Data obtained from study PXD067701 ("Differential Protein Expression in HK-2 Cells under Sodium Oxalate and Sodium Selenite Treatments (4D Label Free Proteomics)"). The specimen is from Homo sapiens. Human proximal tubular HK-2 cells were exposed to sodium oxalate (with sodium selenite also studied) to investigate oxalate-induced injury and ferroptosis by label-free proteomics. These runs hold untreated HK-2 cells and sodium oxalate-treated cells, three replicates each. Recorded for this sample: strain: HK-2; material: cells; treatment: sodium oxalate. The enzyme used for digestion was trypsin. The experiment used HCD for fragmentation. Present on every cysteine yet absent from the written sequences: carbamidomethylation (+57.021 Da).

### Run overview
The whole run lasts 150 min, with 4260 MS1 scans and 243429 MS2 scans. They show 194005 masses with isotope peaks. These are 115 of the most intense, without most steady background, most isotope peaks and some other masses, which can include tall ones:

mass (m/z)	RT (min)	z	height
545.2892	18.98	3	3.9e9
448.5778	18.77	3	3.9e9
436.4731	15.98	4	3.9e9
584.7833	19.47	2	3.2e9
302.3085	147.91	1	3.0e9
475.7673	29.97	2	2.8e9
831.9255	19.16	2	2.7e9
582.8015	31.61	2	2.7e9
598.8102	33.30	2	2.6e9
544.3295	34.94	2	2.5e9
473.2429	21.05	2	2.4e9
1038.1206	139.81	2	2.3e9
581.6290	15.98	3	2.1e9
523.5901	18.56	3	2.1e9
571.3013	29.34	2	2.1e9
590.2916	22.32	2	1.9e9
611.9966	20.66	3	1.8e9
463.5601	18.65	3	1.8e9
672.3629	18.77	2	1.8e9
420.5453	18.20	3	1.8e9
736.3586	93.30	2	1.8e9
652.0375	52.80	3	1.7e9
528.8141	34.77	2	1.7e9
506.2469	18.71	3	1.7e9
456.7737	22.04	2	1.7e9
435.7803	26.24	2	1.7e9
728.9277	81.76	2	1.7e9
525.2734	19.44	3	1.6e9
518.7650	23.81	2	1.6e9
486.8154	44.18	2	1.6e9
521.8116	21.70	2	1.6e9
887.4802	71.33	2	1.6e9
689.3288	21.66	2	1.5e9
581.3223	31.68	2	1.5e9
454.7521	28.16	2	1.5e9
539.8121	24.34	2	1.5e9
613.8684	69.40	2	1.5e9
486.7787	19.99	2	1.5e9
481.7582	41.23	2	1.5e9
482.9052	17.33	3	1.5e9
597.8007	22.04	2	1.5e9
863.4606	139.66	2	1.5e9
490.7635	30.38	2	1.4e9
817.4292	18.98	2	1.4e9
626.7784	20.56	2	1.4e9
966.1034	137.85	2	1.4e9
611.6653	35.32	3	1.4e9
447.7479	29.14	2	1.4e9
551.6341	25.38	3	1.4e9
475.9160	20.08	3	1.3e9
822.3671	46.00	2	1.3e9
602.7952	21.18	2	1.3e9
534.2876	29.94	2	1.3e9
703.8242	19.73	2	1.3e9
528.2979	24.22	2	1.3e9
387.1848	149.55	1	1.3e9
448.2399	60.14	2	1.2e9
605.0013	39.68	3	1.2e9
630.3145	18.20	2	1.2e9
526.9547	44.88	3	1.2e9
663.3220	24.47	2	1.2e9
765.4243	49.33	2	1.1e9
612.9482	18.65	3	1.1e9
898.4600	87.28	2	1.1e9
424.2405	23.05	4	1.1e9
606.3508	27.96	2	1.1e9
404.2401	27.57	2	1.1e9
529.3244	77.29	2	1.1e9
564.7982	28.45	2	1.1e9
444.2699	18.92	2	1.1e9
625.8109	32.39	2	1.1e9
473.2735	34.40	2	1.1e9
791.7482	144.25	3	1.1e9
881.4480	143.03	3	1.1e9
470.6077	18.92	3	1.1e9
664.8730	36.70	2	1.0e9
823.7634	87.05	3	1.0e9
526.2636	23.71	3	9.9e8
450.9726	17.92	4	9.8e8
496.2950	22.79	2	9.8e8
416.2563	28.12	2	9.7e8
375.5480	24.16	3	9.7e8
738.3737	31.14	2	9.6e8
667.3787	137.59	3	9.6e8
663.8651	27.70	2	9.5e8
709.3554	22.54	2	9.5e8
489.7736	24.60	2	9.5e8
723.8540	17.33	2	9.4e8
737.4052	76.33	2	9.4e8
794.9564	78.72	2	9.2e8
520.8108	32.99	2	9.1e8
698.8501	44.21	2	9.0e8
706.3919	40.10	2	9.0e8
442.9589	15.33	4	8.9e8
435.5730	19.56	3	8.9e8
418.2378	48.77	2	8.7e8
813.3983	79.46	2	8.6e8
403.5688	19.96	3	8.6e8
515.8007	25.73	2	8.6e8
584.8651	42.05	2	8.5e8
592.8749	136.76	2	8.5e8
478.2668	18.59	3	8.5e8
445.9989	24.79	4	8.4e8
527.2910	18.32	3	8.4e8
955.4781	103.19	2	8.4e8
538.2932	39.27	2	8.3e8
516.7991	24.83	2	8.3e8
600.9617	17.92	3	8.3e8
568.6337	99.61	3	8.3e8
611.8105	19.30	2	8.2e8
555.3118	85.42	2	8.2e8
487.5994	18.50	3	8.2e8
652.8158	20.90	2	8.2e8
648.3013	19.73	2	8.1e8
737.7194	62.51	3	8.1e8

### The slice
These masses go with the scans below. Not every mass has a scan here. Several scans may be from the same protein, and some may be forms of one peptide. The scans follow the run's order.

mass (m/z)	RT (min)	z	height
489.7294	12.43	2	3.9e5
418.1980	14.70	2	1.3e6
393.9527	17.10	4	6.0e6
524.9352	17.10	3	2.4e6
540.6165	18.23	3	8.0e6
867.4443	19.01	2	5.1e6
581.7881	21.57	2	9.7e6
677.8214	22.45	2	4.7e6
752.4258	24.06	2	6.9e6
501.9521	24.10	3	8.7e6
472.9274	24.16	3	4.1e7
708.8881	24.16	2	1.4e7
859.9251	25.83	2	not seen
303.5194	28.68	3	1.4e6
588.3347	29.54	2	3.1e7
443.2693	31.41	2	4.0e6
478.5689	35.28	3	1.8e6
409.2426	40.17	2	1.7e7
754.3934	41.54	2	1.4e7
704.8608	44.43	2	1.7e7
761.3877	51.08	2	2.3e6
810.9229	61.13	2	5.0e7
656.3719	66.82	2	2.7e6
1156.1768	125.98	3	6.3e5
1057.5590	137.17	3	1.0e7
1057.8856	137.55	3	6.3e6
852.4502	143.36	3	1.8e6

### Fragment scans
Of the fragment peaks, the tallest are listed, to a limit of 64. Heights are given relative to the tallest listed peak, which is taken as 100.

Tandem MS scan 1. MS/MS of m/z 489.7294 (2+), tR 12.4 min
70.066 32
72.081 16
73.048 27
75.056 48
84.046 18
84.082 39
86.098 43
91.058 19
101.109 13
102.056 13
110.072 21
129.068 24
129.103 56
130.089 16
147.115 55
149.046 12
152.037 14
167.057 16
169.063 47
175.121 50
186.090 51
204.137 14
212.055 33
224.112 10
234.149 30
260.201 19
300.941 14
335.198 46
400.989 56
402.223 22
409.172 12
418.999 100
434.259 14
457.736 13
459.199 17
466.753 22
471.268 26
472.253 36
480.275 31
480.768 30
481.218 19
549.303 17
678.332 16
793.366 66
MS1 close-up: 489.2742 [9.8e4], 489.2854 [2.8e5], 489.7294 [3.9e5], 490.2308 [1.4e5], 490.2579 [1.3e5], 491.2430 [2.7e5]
Sequence: GQDEDVTSK (prob. 99%)
Source protein: Sarcoplasmic/endoplasmic reticulum calcium ATPase 2 (ATP2A2, P16615)
Explained peaks: 72.08: immonium V, 84.05: immonium E-H2O, 84.08: immonium K-NH3, 101.11: immonium K, 102.06: immonium E, 129.10: y1-H2O, 130.09: y1-NH3, 147.12: y1, 169.06: b2-NH3, 186.09: b2, 234.15: y2, 335.20: y3, 434.26: y4, 481.22: precursor-NH3^2, 549.30: y5, 678.33: y6, 793.37: y7

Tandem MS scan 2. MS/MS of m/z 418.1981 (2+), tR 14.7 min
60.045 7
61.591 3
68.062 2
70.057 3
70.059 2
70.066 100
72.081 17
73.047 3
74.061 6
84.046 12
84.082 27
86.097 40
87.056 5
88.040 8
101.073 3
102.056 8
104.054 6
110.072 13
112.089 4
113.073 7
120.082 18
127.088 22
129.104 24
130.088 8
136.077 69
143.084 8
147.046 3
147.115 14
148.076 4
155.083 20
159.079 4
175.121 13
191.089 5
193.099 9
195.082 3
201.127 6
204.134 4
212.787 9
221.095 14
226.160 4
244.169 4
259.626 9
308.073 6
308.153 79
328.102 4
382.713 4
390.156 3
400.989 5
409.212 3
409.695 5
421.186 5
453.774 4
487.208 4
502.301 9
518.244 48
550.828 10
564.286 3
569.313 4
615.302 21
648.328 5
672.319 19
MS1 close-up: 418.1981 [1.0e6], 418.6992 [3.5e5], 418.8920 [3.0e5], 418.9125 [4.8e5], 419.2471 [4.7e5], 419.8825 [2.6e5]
Sequence: YGPPGCGK (prob. 99%)
Source protein: Transitional endoplasmic reticulum ATPase (VCP, P55072) (or a close relative)
Explained peaks: 70.07: immonium P, 84.08: immonium K-NH3, 127.09: internal GP-CO, 129.10: y1-H2O, 130.09: y1-NH3, 136.08: immonium Y, 147.12: y1, 155.08: internal GP, 193.10: a2, 204.13: y2, 221.10: b2, 259.63: y5^2, 308.15: y6^2, 421.19: y4, 518.24: y5, 615.30: y6, 672.32: y7

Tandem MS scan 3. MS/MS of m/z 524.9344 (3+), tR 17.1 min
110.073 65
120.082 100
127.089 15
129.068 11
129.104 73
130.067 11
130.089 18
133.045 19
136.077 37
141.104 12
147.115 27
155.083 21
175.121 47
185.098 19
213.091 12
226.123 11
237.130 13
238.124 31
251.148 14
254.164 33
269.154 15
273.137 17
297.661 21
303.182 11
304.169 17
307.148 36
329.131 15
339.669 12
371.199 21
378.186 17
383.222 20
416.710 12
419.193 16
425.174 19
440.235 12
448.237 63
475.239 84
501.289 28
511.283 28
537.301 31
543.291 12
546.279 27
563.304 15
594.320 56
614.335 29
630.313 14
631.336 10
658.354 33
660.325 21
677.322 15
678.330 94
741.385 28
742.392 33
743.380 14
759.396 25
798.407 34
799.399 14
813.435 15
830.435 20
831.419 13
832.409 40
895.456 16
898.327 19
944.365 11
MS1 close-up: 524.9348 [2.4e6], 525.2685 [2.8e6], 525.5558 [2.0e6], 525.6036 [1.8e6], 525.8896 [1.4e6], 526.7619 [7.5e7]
Sequence: PRPPDDPGFGPHQR (prob. 99%)
Source protein: Disintegrin and metalloproteinase domain-containing protein 17 (ADAM17, P78536)
Explained peaks: 110.07: immonium H, 120.08: immonium F, 175.12: y1, 254.16: b2, 269.15: y4^2, 297.66: y5^2, 303.18: y2, 339.67: b6^2, 371.20: y6^2, 416.71: b8^2, 425.17: internal PPDD, 440.24: y3, 448.24: y8^2, 537.30: y4, 546.28: b5-NH3, 563.30: b5, 594.32: y5, 660.33: y12^2, 678.33: b6, 741.39: y6, 798.41: y7, 832.41: b8, 895.46: y8

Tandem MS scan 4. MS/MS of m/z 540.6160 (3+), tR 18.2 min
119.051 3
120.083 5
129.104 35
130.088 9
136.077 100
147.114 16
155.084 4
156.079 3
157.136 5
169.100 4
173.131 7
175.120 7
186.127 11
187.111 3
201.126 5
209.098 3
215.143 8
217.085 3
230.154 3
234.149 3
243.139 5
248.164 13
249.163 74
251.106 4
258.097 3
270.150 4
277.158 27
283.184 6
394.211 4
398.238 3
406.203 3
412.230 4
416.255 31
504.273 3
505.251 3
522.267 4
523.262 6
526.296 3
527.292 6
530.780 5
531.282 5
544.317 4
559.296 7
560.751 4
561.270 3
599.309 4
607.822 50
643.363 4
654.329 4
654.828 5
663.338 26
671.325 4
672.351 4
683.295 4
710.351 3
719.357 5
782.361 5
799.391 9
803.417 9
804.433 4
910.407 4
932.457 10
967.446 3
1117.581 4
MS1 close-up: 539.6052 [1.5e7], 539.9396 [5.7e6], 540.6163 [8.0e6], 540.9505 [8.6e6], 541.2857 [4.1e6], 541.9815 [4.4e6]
Sequence: YLEPGKECVQPATK (prob. 99%)
Source protein: Sarcoplasmic/endoplasmic reticulum calcium ATPase 2 (ATP2A2, P16615)
Explained peaks: 129.10: y1-H2O, 130.09: y1-NH3, 136.08: immonium Y, 147.11: y1, 155.08: internal PG, 169.10: internal PA, 186.13: internal GK, 215.14: internal LE-CO, 230.15: y2-H2O, 243.14: internal LE, 248.16: y2, 249.16: a2, 270.15: internal PAT, 277.16: b2, 406.20: b3, 416.26: y4, 522.27: y9-NH3^2, 527.29: y5-NH3, 530.78: y9^2, 531.28: y9^2 M+1, 544.32: y5, 559.30: y10^2, 599.31: y11-NH3^2, 607.82: y11^2, 663.34: y12-H2O^2, 671.33: internal PGKECV, 803.42: y7, 932.46: y8, 1117.58: y10

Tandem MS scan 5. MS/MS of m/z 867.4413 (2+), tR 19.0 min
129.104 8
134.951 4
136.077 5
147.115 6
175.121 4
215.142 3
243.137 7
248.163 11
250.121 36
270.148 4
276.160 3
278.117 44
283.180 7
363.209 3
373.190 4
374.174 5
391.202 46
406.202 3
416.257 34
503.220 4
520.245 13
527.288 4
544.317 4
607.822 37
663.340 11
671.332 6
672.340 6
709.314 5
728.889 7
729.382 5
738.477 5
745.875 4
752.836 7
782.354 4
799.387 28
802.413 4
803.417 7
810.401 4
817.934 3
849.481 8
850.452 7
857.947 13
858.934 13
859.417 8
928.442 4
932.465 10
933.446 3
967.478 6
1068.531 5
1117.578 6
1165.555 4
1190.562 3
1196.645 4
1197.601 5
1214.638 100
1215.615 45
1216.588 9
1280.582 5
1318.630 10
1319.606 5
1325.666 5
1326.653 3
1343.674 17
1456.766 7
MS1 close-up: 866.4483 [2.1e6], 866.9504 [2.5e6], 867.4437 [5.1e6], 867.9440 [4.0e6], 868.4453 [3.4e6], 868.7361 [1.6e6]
Against scan 4, this peptide measures about 114.04 Da heavier. The peaks in common include that scan's y1, y2, y4, y5, y7, y8, y10 and y11^2. Shifted by that mass: scan 4's b2 to 391.20 (b3 here), b3 to 520.25 (b4 here).
Sequence: NYLEPGKECVQPATK (prob. 99%)
Source protein: Sarcoplasmic/endoplasmic reticulum calcium ATPase 2 (ATP2A2, P16615)
Explained peaks: 129.10: y1-H2O, 136.08: immonium Y, 147.12: y1, 215.14: internal LE-CO, 243.14: internal LE, 248.16: y2, 250.12: a2, 270.15: internal PAT, 278.12: b2, 283.18: internal PGK, 363.21: a3, 373.19: b3-H2O, 374.17: b3-NH3, 391.20: b3, 406.20: internal YLE, 416.26: y4, 503.22: b4-NH3, 520.25: b4, 527.29: y5-NH3, 544.32: y5, 607.82: y11^2, 663.34: y12-H2O^2, 672.34: y12^2, 728.89: y13^2, 802.41: b7, 803.42: y7, 858.93: precursor-NH3^2, 932.47: y8, 1117.58: y10, 1190.56: b10, 1196.65: y11-H2O, 1197.60: y11-NH3, 1214.64: y11, 1318.63: b11, 1325.67: y12-H2O, 1326.65: y12-NH3, 1343.67: y12, 1456.77: y13

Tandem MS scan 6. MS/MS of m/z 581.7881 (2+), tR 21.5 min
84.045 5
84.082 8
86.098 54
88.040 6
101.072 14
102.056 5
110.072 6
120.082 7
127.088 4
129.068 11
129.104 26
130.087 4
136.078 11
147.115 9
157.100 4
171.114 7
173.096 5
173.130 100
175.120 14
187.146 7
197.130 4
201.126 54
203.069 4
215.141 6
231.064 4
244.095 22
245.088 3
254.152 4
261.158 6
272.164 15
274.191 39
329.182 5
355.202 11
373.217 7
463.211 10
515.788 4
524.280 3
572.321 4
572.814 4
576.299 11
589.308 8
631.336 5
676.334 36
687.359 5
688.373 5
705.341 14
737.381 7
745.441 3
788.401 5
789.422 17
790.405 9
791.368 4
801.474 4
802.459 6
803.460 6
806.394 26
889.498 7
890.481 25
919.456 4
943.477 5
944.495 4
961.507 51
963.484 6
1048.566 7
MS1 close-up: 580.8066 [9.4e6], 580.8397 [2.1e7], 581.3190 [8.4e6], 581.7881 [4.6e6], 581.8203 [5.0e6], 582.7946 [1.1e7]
Sequence: GADLTEICQR (prob. 99%)
Source protein: Transitional endoplasmic reticulum ATPase (VCP, P55072)
Explained peaks: 84.05: immonium E-H2O, 86.10: immonium L/I, 88.04: immonium D, 101.07: a2, 102.06: immonium E, 129.07: b2, 175.12: y1, 244.10: b3, 463.21: y3, 576.30: y4, 705.34: y5, 806.39: y6, 919.46: y7

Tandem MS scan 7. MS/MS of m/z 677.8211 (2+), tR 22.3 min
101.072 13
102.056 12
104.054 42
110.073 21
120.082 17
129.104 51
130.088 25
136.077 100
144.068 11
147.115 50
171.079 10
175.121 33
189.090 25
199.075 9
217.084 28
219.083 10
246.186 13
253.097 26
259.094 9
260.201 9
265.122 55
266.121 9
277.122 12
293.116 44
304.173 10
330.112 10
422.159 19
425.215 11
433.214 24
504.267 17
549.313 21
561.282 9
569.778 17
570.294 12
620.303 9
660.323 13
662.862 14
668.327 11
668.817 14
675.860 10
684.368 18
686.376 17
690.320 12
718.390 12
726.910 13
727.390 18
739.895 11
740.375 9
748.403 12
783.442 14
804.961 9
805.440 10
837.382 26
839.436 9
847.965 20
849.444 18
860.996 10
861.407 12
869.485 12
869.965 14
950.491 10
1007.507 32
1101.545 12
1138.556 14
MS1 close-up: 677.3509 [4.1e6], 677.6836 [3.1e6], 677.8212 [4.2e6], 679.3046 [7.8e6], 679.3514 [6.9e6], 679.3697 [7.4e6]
Sequence: DTMGTYHGMTLK (prob. 99%)
Source protein: Parafibromin (CDC73, Q6P1J9)
Explained peaks: 104.05: immonium M, 110.07: immonium H, 129.10: y1-H2O, 130.09: y1-NH3, 136.08: immonium Y, 147.12: y1, 189.09: a2, 199.08: b2-H2O, 217.08: b2, 260.20: y2, 330.11: b3-H2O, 425.22: y7^2, 504.27: y9^2, 549.31: y5, 569.78: y10^2, 620.30: y11^2, 668.82: precursor-H2O^2, 686.38: y6, 849.44: y7, 950.49: y8, 1007.51: y9, 1138.56: y10

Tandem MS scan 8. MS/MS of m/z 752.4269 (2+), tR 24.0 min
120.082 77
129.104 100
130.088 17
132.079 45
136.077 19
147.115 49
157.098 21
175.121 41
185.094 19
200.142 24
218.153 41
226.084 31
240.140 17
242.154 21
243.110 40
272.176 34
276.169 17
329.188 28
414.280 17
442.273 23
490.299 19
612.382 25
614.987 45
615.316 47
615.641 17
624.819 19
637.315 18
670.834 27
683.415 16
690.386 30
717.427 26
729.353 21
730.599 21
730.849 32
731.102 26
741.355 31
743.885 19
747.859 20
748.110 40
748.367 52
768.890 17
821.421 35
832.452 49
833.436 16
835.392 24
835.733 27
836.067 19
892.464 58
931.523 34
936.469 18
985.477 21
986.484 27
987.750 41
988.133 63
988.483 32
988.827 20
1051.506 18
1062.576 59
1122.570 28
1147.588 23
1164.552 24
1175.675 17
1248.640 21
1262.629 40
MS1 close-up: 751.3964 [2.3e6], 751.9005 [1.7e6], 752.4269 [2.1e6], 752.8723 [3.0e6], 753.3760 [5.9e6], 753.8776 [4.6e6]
Sequence: KAEIGIAMGSGTAVAK (prob. 99%)
Source protein: Sarcoplasmic/endoplasmic reticulum calcium ATPase 2 (ATP2A2, P16615) (or a close relative)
Explained peaks: 129.10: y1-H2O, 130.09: y1-NH3, 147.12: y1, 200.14: b2, 218.15: y2, 242.15: internal GIA, 329.19: b3, 442.27: b4, 612.38: b6, 683.42: b7, 690.39: y8, 821.42: y9, 892.46: y10, 1062.58: y12, 1175.68: y13
Likely also present: NQDSEVDGGITLEK, charge 2, m/z 752.87; its peaks: 243.11: b2, 717.43: y7, 832.45: y8, 931.52: y9, 1262.63: y12

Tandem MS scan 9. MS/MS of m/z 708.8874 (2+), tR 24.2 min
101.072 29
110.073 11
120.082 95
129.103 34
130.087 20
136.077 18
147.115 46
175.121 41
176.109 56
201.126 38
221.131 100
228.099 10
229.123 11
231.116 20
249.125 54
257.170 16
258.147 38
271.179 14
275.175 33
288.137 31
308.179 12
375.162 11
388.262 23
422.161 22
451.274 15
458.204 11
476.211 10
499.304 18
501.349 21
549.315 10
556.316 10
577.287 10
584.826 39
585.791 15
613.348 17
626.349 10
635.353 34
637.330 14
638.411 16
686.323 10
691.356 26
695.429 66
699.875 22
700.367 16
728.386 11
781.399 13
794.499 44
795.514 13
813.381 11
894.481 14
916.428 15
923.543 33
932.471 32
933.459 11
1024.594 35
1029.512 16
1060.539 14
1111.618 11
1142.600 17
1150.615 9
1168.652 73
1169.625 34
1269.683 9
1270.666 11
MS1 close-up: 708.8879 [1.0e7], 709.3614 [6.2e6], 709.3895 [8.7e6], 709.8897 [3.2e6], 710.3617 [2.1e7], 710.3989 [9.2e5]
Sequence: FTGSTEVGHLIQK (prob. 99%)
Source protein: Aldehyde dehydrogenase X, mitochondrial (ALDH1B1, P30837)
Explained peaks: 101.07: immonium Q, 110.07: immonium H, 120.08: immonium F, 129.10: y1-H2O, 130.09: y1-NH3, 147.12: y1, 201.13: internal EV-CO, 221.13: a2, 229.12: internal EV, 231.12: b2-H2O, 249.13: b2, 258.15: y2-NH3, 275.18: y2, 288.14: b3-H2O, 388.26: y3, 501.35: y4, 556.32: y10^2, 584.83: y11^2, 626.35: y12-H2O^2, 635.35: y12^2, 638.41: y5, 695.43: y6, 699.88: precursor-H2O^2, 700.37: precursor-NH3^2, 794.50: y7, 916.43: b9, 923.54: y8, 1024.59: y9, 1029.51: b10, 1111.62: y10, 1142.60: b11, 1168.65: y11, 1269.68: y12, 1270.67: b12

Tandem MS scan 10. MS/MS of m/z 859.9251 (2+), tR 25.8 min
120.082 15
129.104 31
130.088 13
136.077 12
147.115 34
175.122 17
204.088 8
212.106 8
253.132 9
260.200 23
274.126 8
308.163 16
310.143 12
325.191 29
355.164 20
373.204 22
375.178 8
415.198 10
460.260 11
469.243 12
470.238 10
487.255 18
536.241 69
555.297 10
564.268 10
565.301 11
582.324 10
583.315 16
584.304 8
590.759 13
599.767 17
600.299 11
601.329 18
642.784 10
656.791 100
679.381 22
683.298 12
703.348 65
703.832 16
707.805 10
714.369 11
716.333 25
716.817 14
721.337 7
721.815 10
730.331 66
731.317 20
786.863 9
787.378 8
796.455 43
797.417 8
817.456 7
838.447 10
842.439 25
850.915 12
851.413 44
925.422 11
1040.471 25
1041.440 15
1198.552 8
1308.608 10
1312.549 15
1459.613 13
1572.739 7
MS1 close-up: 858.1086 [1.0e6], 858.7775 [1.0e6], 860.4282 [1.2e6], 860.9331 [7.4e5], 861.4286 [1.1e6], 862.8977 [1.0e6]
Sequence: REEMHLEDSANFIK (prob. 99%)
Source protein: Sarcoplasmic/endoplasmic reticulum calcium ATPase 2 (ATP2A2, P16615)
Explained peaks: 120.08: immonium F, 129.10: y1-H2O, 130.09: y1-NH3, 147.12: y1, 260.20: y2, 415.20: b3, 590.76: b10-H2O^2, 599.77: b10^2, 656.79: b11^2, 679.38: y6, 683.30: b5, 721.82: b12-NH3^2, 730.33: b12^2, 786.86: b13^2, 850.92: precursor-H2O^2, 851.41: precursor-NH3^2, 925.42: b7, 1040.47: b8, 1312.55: b11, 1459.61: b12, 1572.74: b13

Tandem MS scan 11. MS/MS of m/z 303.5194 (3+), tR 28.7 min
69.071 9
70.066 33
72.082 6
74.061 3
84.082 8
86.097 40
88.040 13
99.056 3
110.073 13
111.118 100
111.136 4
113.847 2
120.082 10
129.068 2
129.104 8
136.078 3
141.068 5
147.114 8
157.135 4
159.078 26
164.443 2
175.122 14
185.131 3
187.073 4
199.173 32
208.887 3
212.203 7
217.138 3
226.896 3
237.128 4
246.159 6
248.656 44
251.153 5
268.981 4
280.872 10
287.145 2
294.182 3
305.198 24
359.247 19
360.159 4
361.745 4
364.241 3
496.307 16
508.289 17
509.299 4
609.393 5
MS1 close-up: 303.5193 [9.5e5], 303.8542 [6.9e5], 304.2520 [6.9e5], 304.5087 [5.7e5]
Sequence: DALLHLAR (prob. 99%)
Source protein: Kinesin-like protein KIFC1 (KIFC1, Q9BW19)
Explained peaks: 86.10: immonium L/I, 88.04: a1, 110.07: immonium H, 157.14: internal AL-CO, 159.08: a2, 175.12: y1, 185.13: internal AL, 187.07: b2, 246.16: y2, 248.66: y4^2, 251.15: internal LH, 305.20: y5^2, 359.25: y3, 361.75: y6^2, 364.24: internal LLH, 496.31: y4, 609.39: y5

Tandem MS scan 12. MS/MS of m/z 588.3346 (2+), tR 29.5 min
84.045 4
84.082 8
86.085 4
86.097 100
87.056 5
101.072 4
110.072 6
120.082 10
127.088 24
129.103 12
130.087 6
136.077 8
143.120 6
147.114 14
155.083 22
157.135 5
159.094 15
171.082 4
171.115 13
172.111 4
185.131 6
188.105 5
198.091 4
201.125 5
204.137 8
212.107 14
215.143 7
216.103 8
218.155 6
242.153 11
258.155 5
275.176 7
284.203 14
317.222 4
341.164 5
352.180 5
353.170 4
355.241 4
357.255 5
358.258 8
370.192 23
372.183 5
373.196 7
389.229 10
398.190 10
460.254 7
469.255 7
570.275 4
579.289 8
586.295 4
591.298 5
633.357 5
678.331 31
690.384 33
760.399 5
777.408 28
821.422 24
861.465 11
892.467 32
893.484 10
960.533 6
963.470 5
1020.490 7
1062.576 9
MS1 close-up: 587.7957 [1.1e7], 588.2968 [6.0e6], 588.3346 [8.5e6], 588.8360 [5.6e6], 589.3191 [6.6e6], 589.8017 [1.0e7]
Relative to scan 8, the neutral mass is about 328.18 Da lighter. The peaks in common include that scan's y1, y2, y8, y9, y10 and y12. Shifted by that mass: scan 8's b6 to 284.20 (b3 here).
Sequence: IGIAMGSGTAVAK (prob. 99%)
Source protein: Sarcoplasmic/endoplasmic reticulum calcium ATPase 2 (ATP2A2, P16615) (or a close relative)
Explained peaks: 84.08: immonium K-NH3, 86.10: immonium L/I, 129.10: y1-H2O, 130.09: y1-NH3, 143.12: a2, 147.11: y1, 171.12: b2, 201.13: y2-NH3, 218.16: y2, 242.15: internal GIA, 284.20: b3, 317.22: y3, 355.24: b4, 373.20: internal GIAM, 633.36: y7, 690.38: y8, 821.42: y9, 892.47: y10, 1062.58: y12

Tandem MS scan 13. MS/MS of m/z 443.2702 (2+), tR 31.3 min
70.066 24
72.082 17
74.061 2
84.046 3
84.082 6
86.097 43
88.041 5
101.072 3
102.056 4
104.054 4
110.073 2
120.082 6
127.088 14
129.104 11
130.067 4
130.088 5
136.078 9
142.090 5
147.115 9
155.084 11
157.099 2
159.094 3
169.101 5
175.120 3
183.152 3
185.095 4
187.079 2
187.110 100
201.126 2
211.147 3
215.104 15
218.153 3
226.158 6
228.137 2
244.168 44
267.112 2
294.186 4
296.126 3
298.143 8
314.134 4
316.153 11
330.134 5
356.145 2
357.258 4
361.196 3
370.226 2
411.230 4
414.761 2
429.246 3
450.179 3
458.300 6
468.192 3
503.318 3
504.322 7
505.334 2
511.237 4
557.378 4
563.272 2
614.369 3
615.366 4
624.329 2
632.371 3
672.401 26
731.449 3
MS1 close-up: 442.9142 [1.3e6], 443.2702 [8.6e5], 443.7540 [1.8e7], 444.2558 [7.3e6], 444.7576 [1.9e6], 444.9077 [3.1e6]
Sequence: GPVQPLFK (prob. 75%) or anything else (prob. 25%)
Source protein: Aldehyde dehydrogenase X, mitochondrial (ALDH1B1, P30837), if the peptide is right
Explained peaks: 70.07: immonium P, 72.08: immonium V, 84.05: immonium Q-NH3, 84.08: immonium K-NH3, 86.10: immonium L/I, 101.07: immonium Q, 120.08: immonium F, 127.09: a2, 129.10: y1-H2O, 130.09: y1-NH3, 147.12: y1, 155.08: b2, 226.16: a3, 294.19: y2, 414.76: y7^2, 504.32: y4, 615.37: y5-NH3, 632.37: y5, 731.45: y6

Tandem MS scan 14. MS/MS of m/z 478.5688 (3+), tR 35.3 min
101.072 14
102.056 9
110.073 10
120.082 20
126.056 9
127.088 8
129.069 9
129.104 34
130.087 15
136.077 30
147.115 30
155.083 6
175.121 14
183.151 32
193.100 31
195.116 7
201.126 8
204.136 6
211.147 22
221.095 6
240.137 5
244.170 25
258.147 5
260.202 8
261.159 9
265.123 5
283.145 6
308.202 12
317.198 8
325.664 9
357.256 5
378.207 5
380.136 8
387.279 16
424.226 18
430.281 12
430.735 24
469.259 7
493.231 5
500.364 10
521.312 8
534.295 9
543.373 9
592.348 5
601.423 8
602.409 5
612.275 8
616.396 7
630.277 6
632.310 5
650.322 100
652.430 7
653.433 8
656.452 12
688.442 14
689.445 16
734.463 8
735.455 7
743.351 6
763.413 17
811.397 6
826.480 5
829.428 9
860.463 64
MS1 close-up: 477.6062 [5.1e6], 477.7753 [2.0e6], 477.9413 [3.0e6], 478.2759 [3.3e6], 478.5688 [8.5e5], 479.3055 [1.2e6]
Sequence: EMHLEDSANFIK (prob. 85%) or anything else (prob. 15%)
Source protein: Sarcoplasmic/endoplasmic reticulum calcium ATPase 2 (ATP2A2, P16615)
Explained peaks: 102.06: a1, 110.07: immonium H, 120.08: immonium F, 129.10: y1-H2O, 130.09: y1-NH3, 147.12: y1, 204.14: y3^2, 260.20: y2, 261.16: y4^2, 380.14: b3-H2O, 493.23: b4-H2O, 521.31: y4, 592.35: y5

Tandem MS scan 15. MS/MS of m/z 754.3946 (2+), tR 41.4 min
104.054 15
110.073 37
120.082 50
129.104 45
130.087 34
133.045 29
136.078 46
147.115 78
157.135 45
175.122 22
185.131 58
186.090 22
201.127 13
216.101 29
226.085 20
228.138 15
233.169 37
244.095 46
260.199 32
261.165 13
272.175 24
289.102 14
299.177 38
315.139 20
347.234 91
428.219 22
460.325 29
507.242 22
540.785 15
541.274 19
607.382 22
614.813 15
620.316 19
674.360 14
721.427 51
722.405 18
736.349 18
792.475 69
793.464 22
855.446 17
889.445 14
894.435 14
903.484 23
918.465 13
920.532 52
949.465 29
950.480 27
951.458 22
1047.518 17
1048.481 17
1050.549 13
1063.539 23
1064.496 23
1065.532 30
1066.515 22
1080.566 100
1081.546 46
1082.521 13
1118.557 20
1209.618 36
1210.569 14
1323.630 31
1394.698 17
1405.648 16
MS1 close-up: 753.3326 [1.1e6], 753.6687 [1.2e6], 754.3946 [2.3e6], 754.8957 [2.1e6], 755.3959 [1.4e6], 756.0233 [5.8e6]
Sequence: IANECQANFISIK (prob. 99%)
Source protein: Transitional endoplasmic reticulum ATPase (VCP, P55072)
Explained peaks: 120.08: immonium F, 129.10: y1-H2O, 130.09: y1-NH3, 133.05: immonium C(cam), 147.12: y1, 157.14: a2, 185.13: b2, 186.09: internal AN, 201.13: internal IS, 216.10: internal NE-CO, 226.09: internal NE-H2O, 233.17: internal FI-CO, 244.10: internal NE, 260.20: y2, 261.17: internal FI, 289.10: internal CQ, 299.18: b3, 347.23: y3, 428.22: b4, 460.33: y4, 540.79: y9^2, 607.38: y5, 721.43: y6, 792.48: y7, 903.48: y8-NH3, 920.53: y8, 1048.48: b9, 1063.54: y9-NH3, 1080.57: y9, 1209.62: y10, 1323.63: y11, 1394.70: y12

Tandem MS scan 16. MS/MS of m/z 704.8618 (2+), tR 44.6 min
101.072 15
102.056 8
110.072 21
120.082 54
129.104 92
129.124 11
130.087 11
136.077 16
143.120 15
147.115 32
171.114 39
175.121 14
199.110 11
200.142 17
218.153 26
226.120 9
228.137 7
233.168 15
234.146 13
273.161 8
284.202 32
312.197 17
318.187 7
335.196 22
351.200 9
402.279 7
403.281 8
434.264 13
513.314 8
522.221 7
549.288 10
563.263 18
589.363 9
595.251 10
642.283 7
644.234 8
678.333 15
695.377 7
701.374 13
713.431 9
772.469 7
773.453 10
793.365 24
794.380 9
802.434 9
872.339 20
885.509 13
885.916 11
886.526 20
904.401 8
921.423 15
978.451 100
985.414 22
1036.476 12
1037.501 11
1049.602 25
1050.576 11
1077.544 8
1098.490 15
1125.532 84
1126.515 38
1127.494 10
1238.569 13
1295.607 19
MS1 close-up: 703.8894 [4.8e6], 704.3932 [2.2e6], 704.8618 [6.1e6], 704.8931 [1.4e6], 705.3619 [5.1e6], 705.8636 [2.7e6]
Compared with scan 1, this peptide measures about 430.26 Da heavier. Recurring here: that scan's y1, y2, y3, y4, y6 and y7.
Sequence: IGIFGQDEDVTSK (prob. 99%)
Source protein: Sarcoplasmic/endoplasmic reticulum calcium ATPase 2 (ATP2A2, P16615)
Explained peaks: 101.07: immonium Q, 102.06: immonium E, 120.08: immonium F, 129.10: y1-H2O, 130.09: y1-NH3, 143.12: a2, 147.12: y1, 171.11: b2, 234.15: y2, 284.20: b3, 335.20: y3, 434.26: y4, 549.29: y5, 563.26: y10^2, 678.33: y6, 793.37: y7, 904.40: y8-NH3, 921.42: y8, 978.45: y9, 1125.53: y10, 1238.57: y11, 1295.61: y12

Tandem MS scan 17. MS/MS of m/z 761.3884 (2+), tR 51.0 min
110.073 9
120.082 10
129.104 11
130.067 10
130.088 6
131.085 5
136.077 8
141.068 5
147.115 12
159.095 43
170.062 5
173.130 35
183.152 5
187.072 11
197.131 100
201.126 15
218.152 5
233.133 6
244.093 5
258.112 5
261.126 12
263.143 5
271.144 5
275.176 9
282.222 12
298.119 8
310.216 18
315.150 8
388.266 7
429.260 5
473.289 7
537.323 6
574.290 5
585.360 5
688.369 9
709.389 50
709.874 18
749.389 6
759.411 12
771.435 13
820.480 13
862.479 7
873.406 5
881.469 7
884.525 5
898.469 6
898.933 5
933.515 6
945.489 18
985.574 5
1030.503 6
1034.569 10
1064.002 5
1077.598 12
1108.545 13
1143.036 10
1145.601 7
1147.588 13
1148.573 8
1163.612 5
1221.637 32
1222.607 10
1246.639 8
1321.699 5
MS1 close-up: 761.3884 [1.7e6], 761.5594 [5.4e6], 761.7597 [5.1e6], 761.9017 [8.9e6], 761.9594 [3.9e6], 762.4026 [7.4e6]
Sequence: GEATETALTCLVEK (prob. 90%)
Source protein: Sarcoplasmic/endoplasmic reticulum calcium ATPase 2 (ATP2A2, P16615) (or a close relative)
Explained peaks: 129.10: y1-H2O, 130.09: y1-NH3, 147.12: y1, 187.07: b2, 258.11: b3, 749.39: y6, 862.48: y7, 933.52: y8, 1034.57: y9, 1145.60: y10-H2O, 1163.61: y10, 1246.64: y11-H2O

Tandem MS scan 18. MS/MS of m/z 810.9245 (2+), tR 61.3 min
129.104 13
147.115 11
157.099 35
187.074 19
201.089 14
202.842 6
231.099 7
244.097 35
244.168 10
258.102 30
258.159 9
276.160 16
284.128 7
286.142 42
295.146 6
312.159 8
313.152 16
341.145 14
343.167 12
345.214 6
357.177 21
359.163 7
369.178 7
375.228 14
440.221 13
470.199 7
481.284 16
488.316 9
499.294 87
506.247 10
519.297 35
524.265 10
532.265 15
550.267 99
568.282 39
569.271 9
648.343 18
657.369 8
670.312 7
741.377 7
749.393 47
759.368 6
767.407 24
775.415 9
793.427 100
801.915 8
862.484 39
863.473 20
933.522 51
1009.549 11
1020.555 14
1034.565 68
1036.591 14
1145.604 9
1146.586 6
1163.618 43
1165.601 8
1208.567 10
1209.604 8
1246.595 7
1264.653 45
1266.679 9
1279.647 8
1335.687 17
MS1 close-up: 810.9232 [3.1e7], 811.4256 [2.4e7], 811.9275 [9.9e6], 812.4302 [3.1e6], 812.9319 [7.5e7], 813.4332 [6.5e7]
Compared with scan 17, this peptide measures about 99.07 Da heavier. Recurring here: that scan's y1, y6, y7, y8, y9 and y10. Moved by the same mass: that scan's b2 to 286.14 (b3 here), b3 to 357.18 (b4 here).
Sequence: VGEATETALTCLVEK (prob. 99%)
Source protein: Sarcoplasmic/endoplasmic reticulum calcium ATPase 2 (ATP2A2, P16615) (or a close relative)
Explained peaks: 129.10: a2, 147.12: y1, 157.10: b2, 187.07: internal GE, 201.09: internal EA, 231.10: internal TE, 276.16: y2, 286.14: b3, 357.18: b4, 375.23: y3, 440.22: b5-H2O, 488.32: y4, 569.27: b6-H2O, 648.34: y5, 670.31: b7-H2O, 749.39: y6, 759.37: b8, 801.92: precursor-H2O^2, 862.48: y7, 933.52: y8, 1034.57: y9, 1145.60: y10-H2O, 1146.59: y10-NH3, 1163.62: y10, 1246.60: b12, 1264.65: y11, 1335.69: y12

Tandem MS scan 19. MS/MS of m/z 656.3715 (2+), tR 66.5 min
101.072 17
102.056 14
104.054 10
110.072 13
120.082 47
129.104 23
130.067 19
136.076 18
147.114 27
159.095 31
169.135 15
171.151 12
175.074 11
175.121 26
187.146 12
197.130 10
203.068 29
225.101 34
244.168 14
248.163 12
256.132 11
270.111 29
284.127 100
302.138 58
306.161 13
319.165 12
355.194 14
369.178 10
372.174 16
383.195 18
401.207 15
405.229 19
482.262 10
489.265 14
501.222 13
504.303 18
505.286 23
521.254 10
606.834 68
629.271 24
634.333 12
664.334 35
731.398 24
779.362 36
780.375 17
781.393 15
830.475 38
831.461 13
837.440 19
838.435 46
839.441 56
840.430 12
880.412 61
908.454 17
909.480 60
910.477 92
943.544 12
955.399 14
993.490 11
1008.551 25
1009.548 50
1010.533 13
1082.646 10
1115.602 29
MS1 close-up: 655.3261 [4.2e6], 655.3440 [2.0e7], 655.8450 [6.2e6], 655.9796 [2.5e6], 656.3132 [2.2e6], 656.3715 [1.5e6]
Sequence: VPGDIVEIAVGDK (prob. 99%)
Source protein: Sarcoplasmic/endoplasmic reticulum calcium ATPase 2 (ATP2A2, P16615)
Explained peaks: 102.06: immonium E, 129.10: y1-H2O, 147.11: y1, 169.14: a2, 197.13: b2, 270.11: internal PGD, 302.14: y3-NH3, 319.17: y3, 369.18: b4, 383.20: internal PGDI, 401.21: y4-NH3, 482.26: b5, 489.27: y5, 606.83: y12^2, 731.40: y7, 830.48: y8, 943.54: y9, 1115.60: y11

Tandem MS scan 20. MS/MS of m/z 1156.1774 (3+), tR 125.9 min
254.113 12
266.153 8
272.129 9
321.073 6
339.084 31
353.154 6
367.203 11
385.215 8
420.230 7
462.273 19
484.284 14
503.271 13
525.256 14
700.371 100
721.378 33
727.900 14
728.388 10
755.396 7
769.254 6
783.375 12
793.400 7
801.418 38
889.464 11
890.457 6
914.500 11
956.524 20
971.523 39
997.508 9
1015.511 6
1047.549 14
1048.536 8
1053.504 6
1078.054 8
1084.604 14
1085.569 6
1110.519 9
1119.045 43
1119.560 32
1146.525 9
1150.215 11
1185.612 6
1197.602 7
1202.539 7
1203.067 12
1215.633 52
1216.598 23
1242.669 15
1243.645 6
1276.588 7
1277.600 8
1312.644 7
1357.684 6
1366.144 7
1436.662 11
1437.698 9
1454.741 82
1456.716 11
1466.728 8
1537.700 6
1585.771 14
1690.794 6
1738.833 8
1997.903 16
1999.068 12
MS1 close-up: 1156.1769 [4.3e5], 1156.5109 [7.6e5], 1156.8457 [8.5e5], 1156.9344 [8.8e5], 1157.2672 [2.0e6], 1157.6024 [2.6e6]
Sequence: SPSIVLADADMEHAVEQCHEALFFNMGQCC (prob. 60%) or anything else (prob. 40%)
Source protein: Aldehyde dehydrogenase X, mitochondrial (ALDH1B1, P30837), if the peptide is right
Explained peaks: 254.11: b3-H2O, 272.13: b3, 321.07: y2-H2O, 339.08: y2, 367.20: b4-H2O, 385.22: b4, 484.28: b5, 769.25: y6, 1110.52: b20^2, 1437.70: b14

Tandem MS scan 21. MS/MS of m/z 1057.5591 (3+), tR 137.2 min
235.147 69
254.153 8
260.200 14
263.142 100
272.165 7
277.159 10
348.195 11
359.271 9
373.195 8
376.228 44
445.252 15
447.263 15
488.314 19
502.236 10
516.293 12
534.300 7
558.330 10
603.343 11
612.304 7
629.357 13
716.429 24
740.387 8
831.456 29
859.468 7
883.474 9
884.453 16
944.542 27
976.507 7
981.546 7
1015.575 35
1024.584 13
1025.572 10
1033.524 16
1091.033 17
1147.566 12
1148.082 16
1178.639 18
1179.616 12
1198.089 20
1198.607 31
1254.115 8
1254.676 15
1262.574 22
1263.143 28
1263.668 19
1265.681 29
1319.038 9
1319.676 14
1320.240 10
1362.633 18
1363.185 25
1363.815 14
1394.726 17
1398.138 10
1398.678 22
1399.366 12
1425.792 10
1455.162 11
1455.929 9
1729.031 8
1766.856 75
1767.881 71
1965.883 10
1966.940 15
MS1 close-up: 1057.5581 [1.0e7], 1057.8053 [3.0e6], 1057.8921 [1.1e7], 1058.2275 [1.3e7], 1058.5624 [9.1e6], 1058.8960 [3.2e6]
Sequence: VYLASLETLDNGKPFQESYALDLDEVIK (prob. 99%)
Source protein: Aldehyde dehydrogenase X, mitochondrial (ALDH1B1, P30837)
Explained peaks: 235.15: a2, 254.15: internal LAS-H2O, 260.20: y2, 263.14: b2, 272.17: internal LAS, 277.16: internal YL, 348.20: internal YLA, 359.27: y3, 373.20: internal PFQ, 376.23: b3, 447.26: b4, 488.31: y4, 502.24: internal PFQE, 516.29: b5-H2O, 534.30: b5, 603.34: y5, 716.43: y6, 831.46: y7, 859.47: b8-H2O, 944.54: y8, 976.51: y17^2, 1015.58: y9, 1033.52: y18^2, 1178.64: y10, 1254.12: y22-NH3^2, 1265.68: y11, 1394.73: y12

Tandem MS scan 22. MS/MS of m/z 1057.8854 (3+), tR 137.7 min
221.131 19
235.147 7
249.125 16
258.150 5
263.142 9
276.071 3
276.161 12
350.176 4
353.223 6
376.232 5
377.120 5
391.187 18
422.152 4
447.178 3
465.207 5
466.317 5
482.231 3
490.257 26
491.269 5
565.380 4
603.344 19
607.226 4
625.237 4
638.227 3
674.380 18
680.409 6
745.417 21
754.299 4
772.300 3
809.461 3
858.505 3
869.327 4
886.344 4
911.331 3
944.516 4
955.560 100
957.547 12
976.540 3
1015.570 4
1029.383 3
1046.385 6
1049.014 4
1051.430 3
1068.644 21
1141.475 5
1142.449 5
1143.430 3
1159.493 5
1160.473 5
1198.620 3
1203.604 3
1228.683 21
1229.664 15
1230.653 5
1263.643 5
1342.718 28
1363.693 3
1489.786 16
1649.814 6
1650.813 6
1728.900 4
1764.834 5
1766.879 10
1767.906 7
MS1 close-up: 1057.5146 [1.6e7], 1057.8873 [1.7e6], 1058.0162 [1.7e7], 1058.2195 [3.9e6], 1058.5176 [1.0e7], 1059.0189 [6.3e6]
Compared with scan 21, this peptide measures about 0.98 Da heavier. Recurring here: scan 21's b2, y5 and y9.
Sequence: VYLASLETLDN[Deamidated]GKPFQESYALDLDEVIK (prob. 70%) or anything else (prob. 30%)
Source protein: Aldehyde dehydrogenase X, mitochondrial (ALDH1B1, P30837), if the peptide is right
Explained peaks: 235.15: a2, 263.14: b2, 603.34: y5, 944.52: y8, 1015.57: y9, 1198.62: y21^2, 1649.81: b15, 1650.81: b15 M+1, 1766.88: y15

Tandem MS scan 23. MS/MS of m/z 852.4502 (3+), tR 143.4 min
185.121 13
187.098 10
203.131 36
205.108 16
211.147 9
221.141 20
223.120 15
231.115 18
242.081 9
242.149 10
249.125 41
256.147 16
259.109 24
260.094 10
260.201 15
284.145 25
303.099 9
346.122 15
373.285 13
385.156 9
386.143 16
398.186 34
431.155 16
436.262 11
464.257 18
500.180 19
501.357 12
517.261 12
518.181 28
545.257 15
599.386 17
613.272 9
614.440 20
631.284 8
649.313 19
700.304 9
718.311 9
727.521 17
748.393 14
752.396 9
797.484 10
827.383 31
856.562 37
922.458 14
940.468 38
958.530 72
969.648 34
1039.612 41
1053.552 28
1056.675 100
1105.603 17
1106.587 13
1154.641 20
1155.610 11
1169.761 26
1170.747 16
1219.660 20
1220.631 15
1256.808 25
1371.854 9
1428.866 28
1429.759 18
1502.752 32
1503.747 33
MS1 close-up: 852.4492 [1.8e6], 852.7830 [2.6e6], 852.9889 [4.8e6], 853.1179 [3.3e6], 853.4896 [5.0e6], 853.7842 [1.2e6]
Sequence: EPVGVCGQIIPWNFPLVMQGWK (prob. 90%)
Source protein: Aldehyde dehydrogenase X, mitochondrial (ALDH1B1, P30837)
Explained peaks: 187.10: y3-NH3^2, 346.12: internal CGQ, 398.19: internal PWN, 464.26: b5-H2O, 545.26: internal PWNF, 748.39: y6, 827.38: b8, 922.46: b9-H2O, 940.47: b9, 958.53: y8, 1053.55: b10, 1105.60: y9

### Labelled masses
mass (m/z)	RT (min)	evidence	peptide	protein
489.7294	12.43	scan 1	GQDEDVTSK	ATP2A2
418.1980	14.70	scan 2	YGPPGCGK	VCP (or a close relative)
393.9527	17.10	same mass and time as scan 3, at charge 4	PRPPDDPGFGPHQR	ADAM17
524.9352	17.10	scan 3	PRPPDDPGFGPHQR	ADAM17
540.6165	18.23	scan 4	YLEPGKECVQPATK	ATP2A2
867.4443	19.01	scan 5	NYLEPGKECVQPATK	ATP2A2
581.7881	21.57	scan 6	GADLTEICQR	VCP
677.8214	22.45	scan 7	DTMGTYHGMTLK	CDC73
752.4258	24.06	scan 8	KAEIGIAMGSGTAVAK	ATP2A2 (or a close relative)
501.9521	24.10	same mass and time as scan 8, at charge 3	KAEIGIAMGSGTAVAK	ATP2A2 (or a close relative)
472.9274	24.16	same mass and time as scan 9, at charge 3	FTGSTEVGHLIQK	ALDH1B1
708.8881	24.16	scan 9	FTGSTEVGHLIQK	ALDH1B1
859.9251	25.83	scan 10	REEMHLEDSANFIK	ATP2A2
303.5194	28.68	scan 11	DALLHLAR	KIFC1
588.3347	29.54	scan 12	IGIAMGSGTAVAK	ATP2A2 (or a close relative)
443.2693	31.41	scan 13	GPVQPLFK (uncertain)	ALDH1B1, if the peptide is right
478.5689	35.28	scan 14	EMHLEDSANFIK	ATP2A2
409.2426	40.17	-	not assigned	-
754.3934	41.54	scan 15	IANECQANFISIK	VCP
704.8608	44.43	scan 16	IGIFGQDEDVTSK	ATP2A2
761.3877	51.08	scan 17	GEATETALTCLVEK	ATP2A2 (or a close relative)
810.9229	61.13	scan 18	VGEATETALTCLVEK	ATP2A2 (or a close relative)
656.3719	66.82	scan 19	VPGDIVEIAVGDK	ATP2A2
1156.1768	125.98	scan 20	SPSIVLADADMEHAVEQCHEALFFNMGQCC (uncertain)	ALDH1B1, if the peptide is right
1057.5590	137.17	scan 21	VYLASLETLDNGKPFQESYALDLDEVIK	ALDH1B1
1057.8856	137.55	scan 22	VYLASLETLDN[Deamidated]GKPFQESYALDLDEVIK (uncertain)	ALDH1B1, if the peptide is right
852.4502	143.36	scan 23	EPVGVCGQIIPWNFPLVMQGWK	ALDH1B1

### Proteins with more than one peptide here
- Scans 1, 4, 5, 8, 10, 12, 14, 16, 17, 18 and 19: 11 peptides of Sarcoplasmic/endoplasmic reticulum calcium ATPase 2 (ATP2A2, P16615). These scans cover residues 146-158, 437-451, 572-585, 638-650, 712-727 and 989-1003 of its 1042 residues. 4 of the peptides could also come from a close relative.
- Scans 2, 6 and 15: 3 peptides of Transitional endoplasmic reticulum ATPase (VCP, P55072). These scans cover residues 517-524, 531-543 and 684-693 of its 806 residues. 1 of the peptides could also come from a close relative.
- Scans 9, 21 and 23: 3 peptides of Aldehyde dehydrogenase X, mitochondrial (ALDH1B1, P30837). These scans cover residues 117-144, 174-195 and 260-272 of its 517 residues. Scans 13, 20 and 22 may belong here too.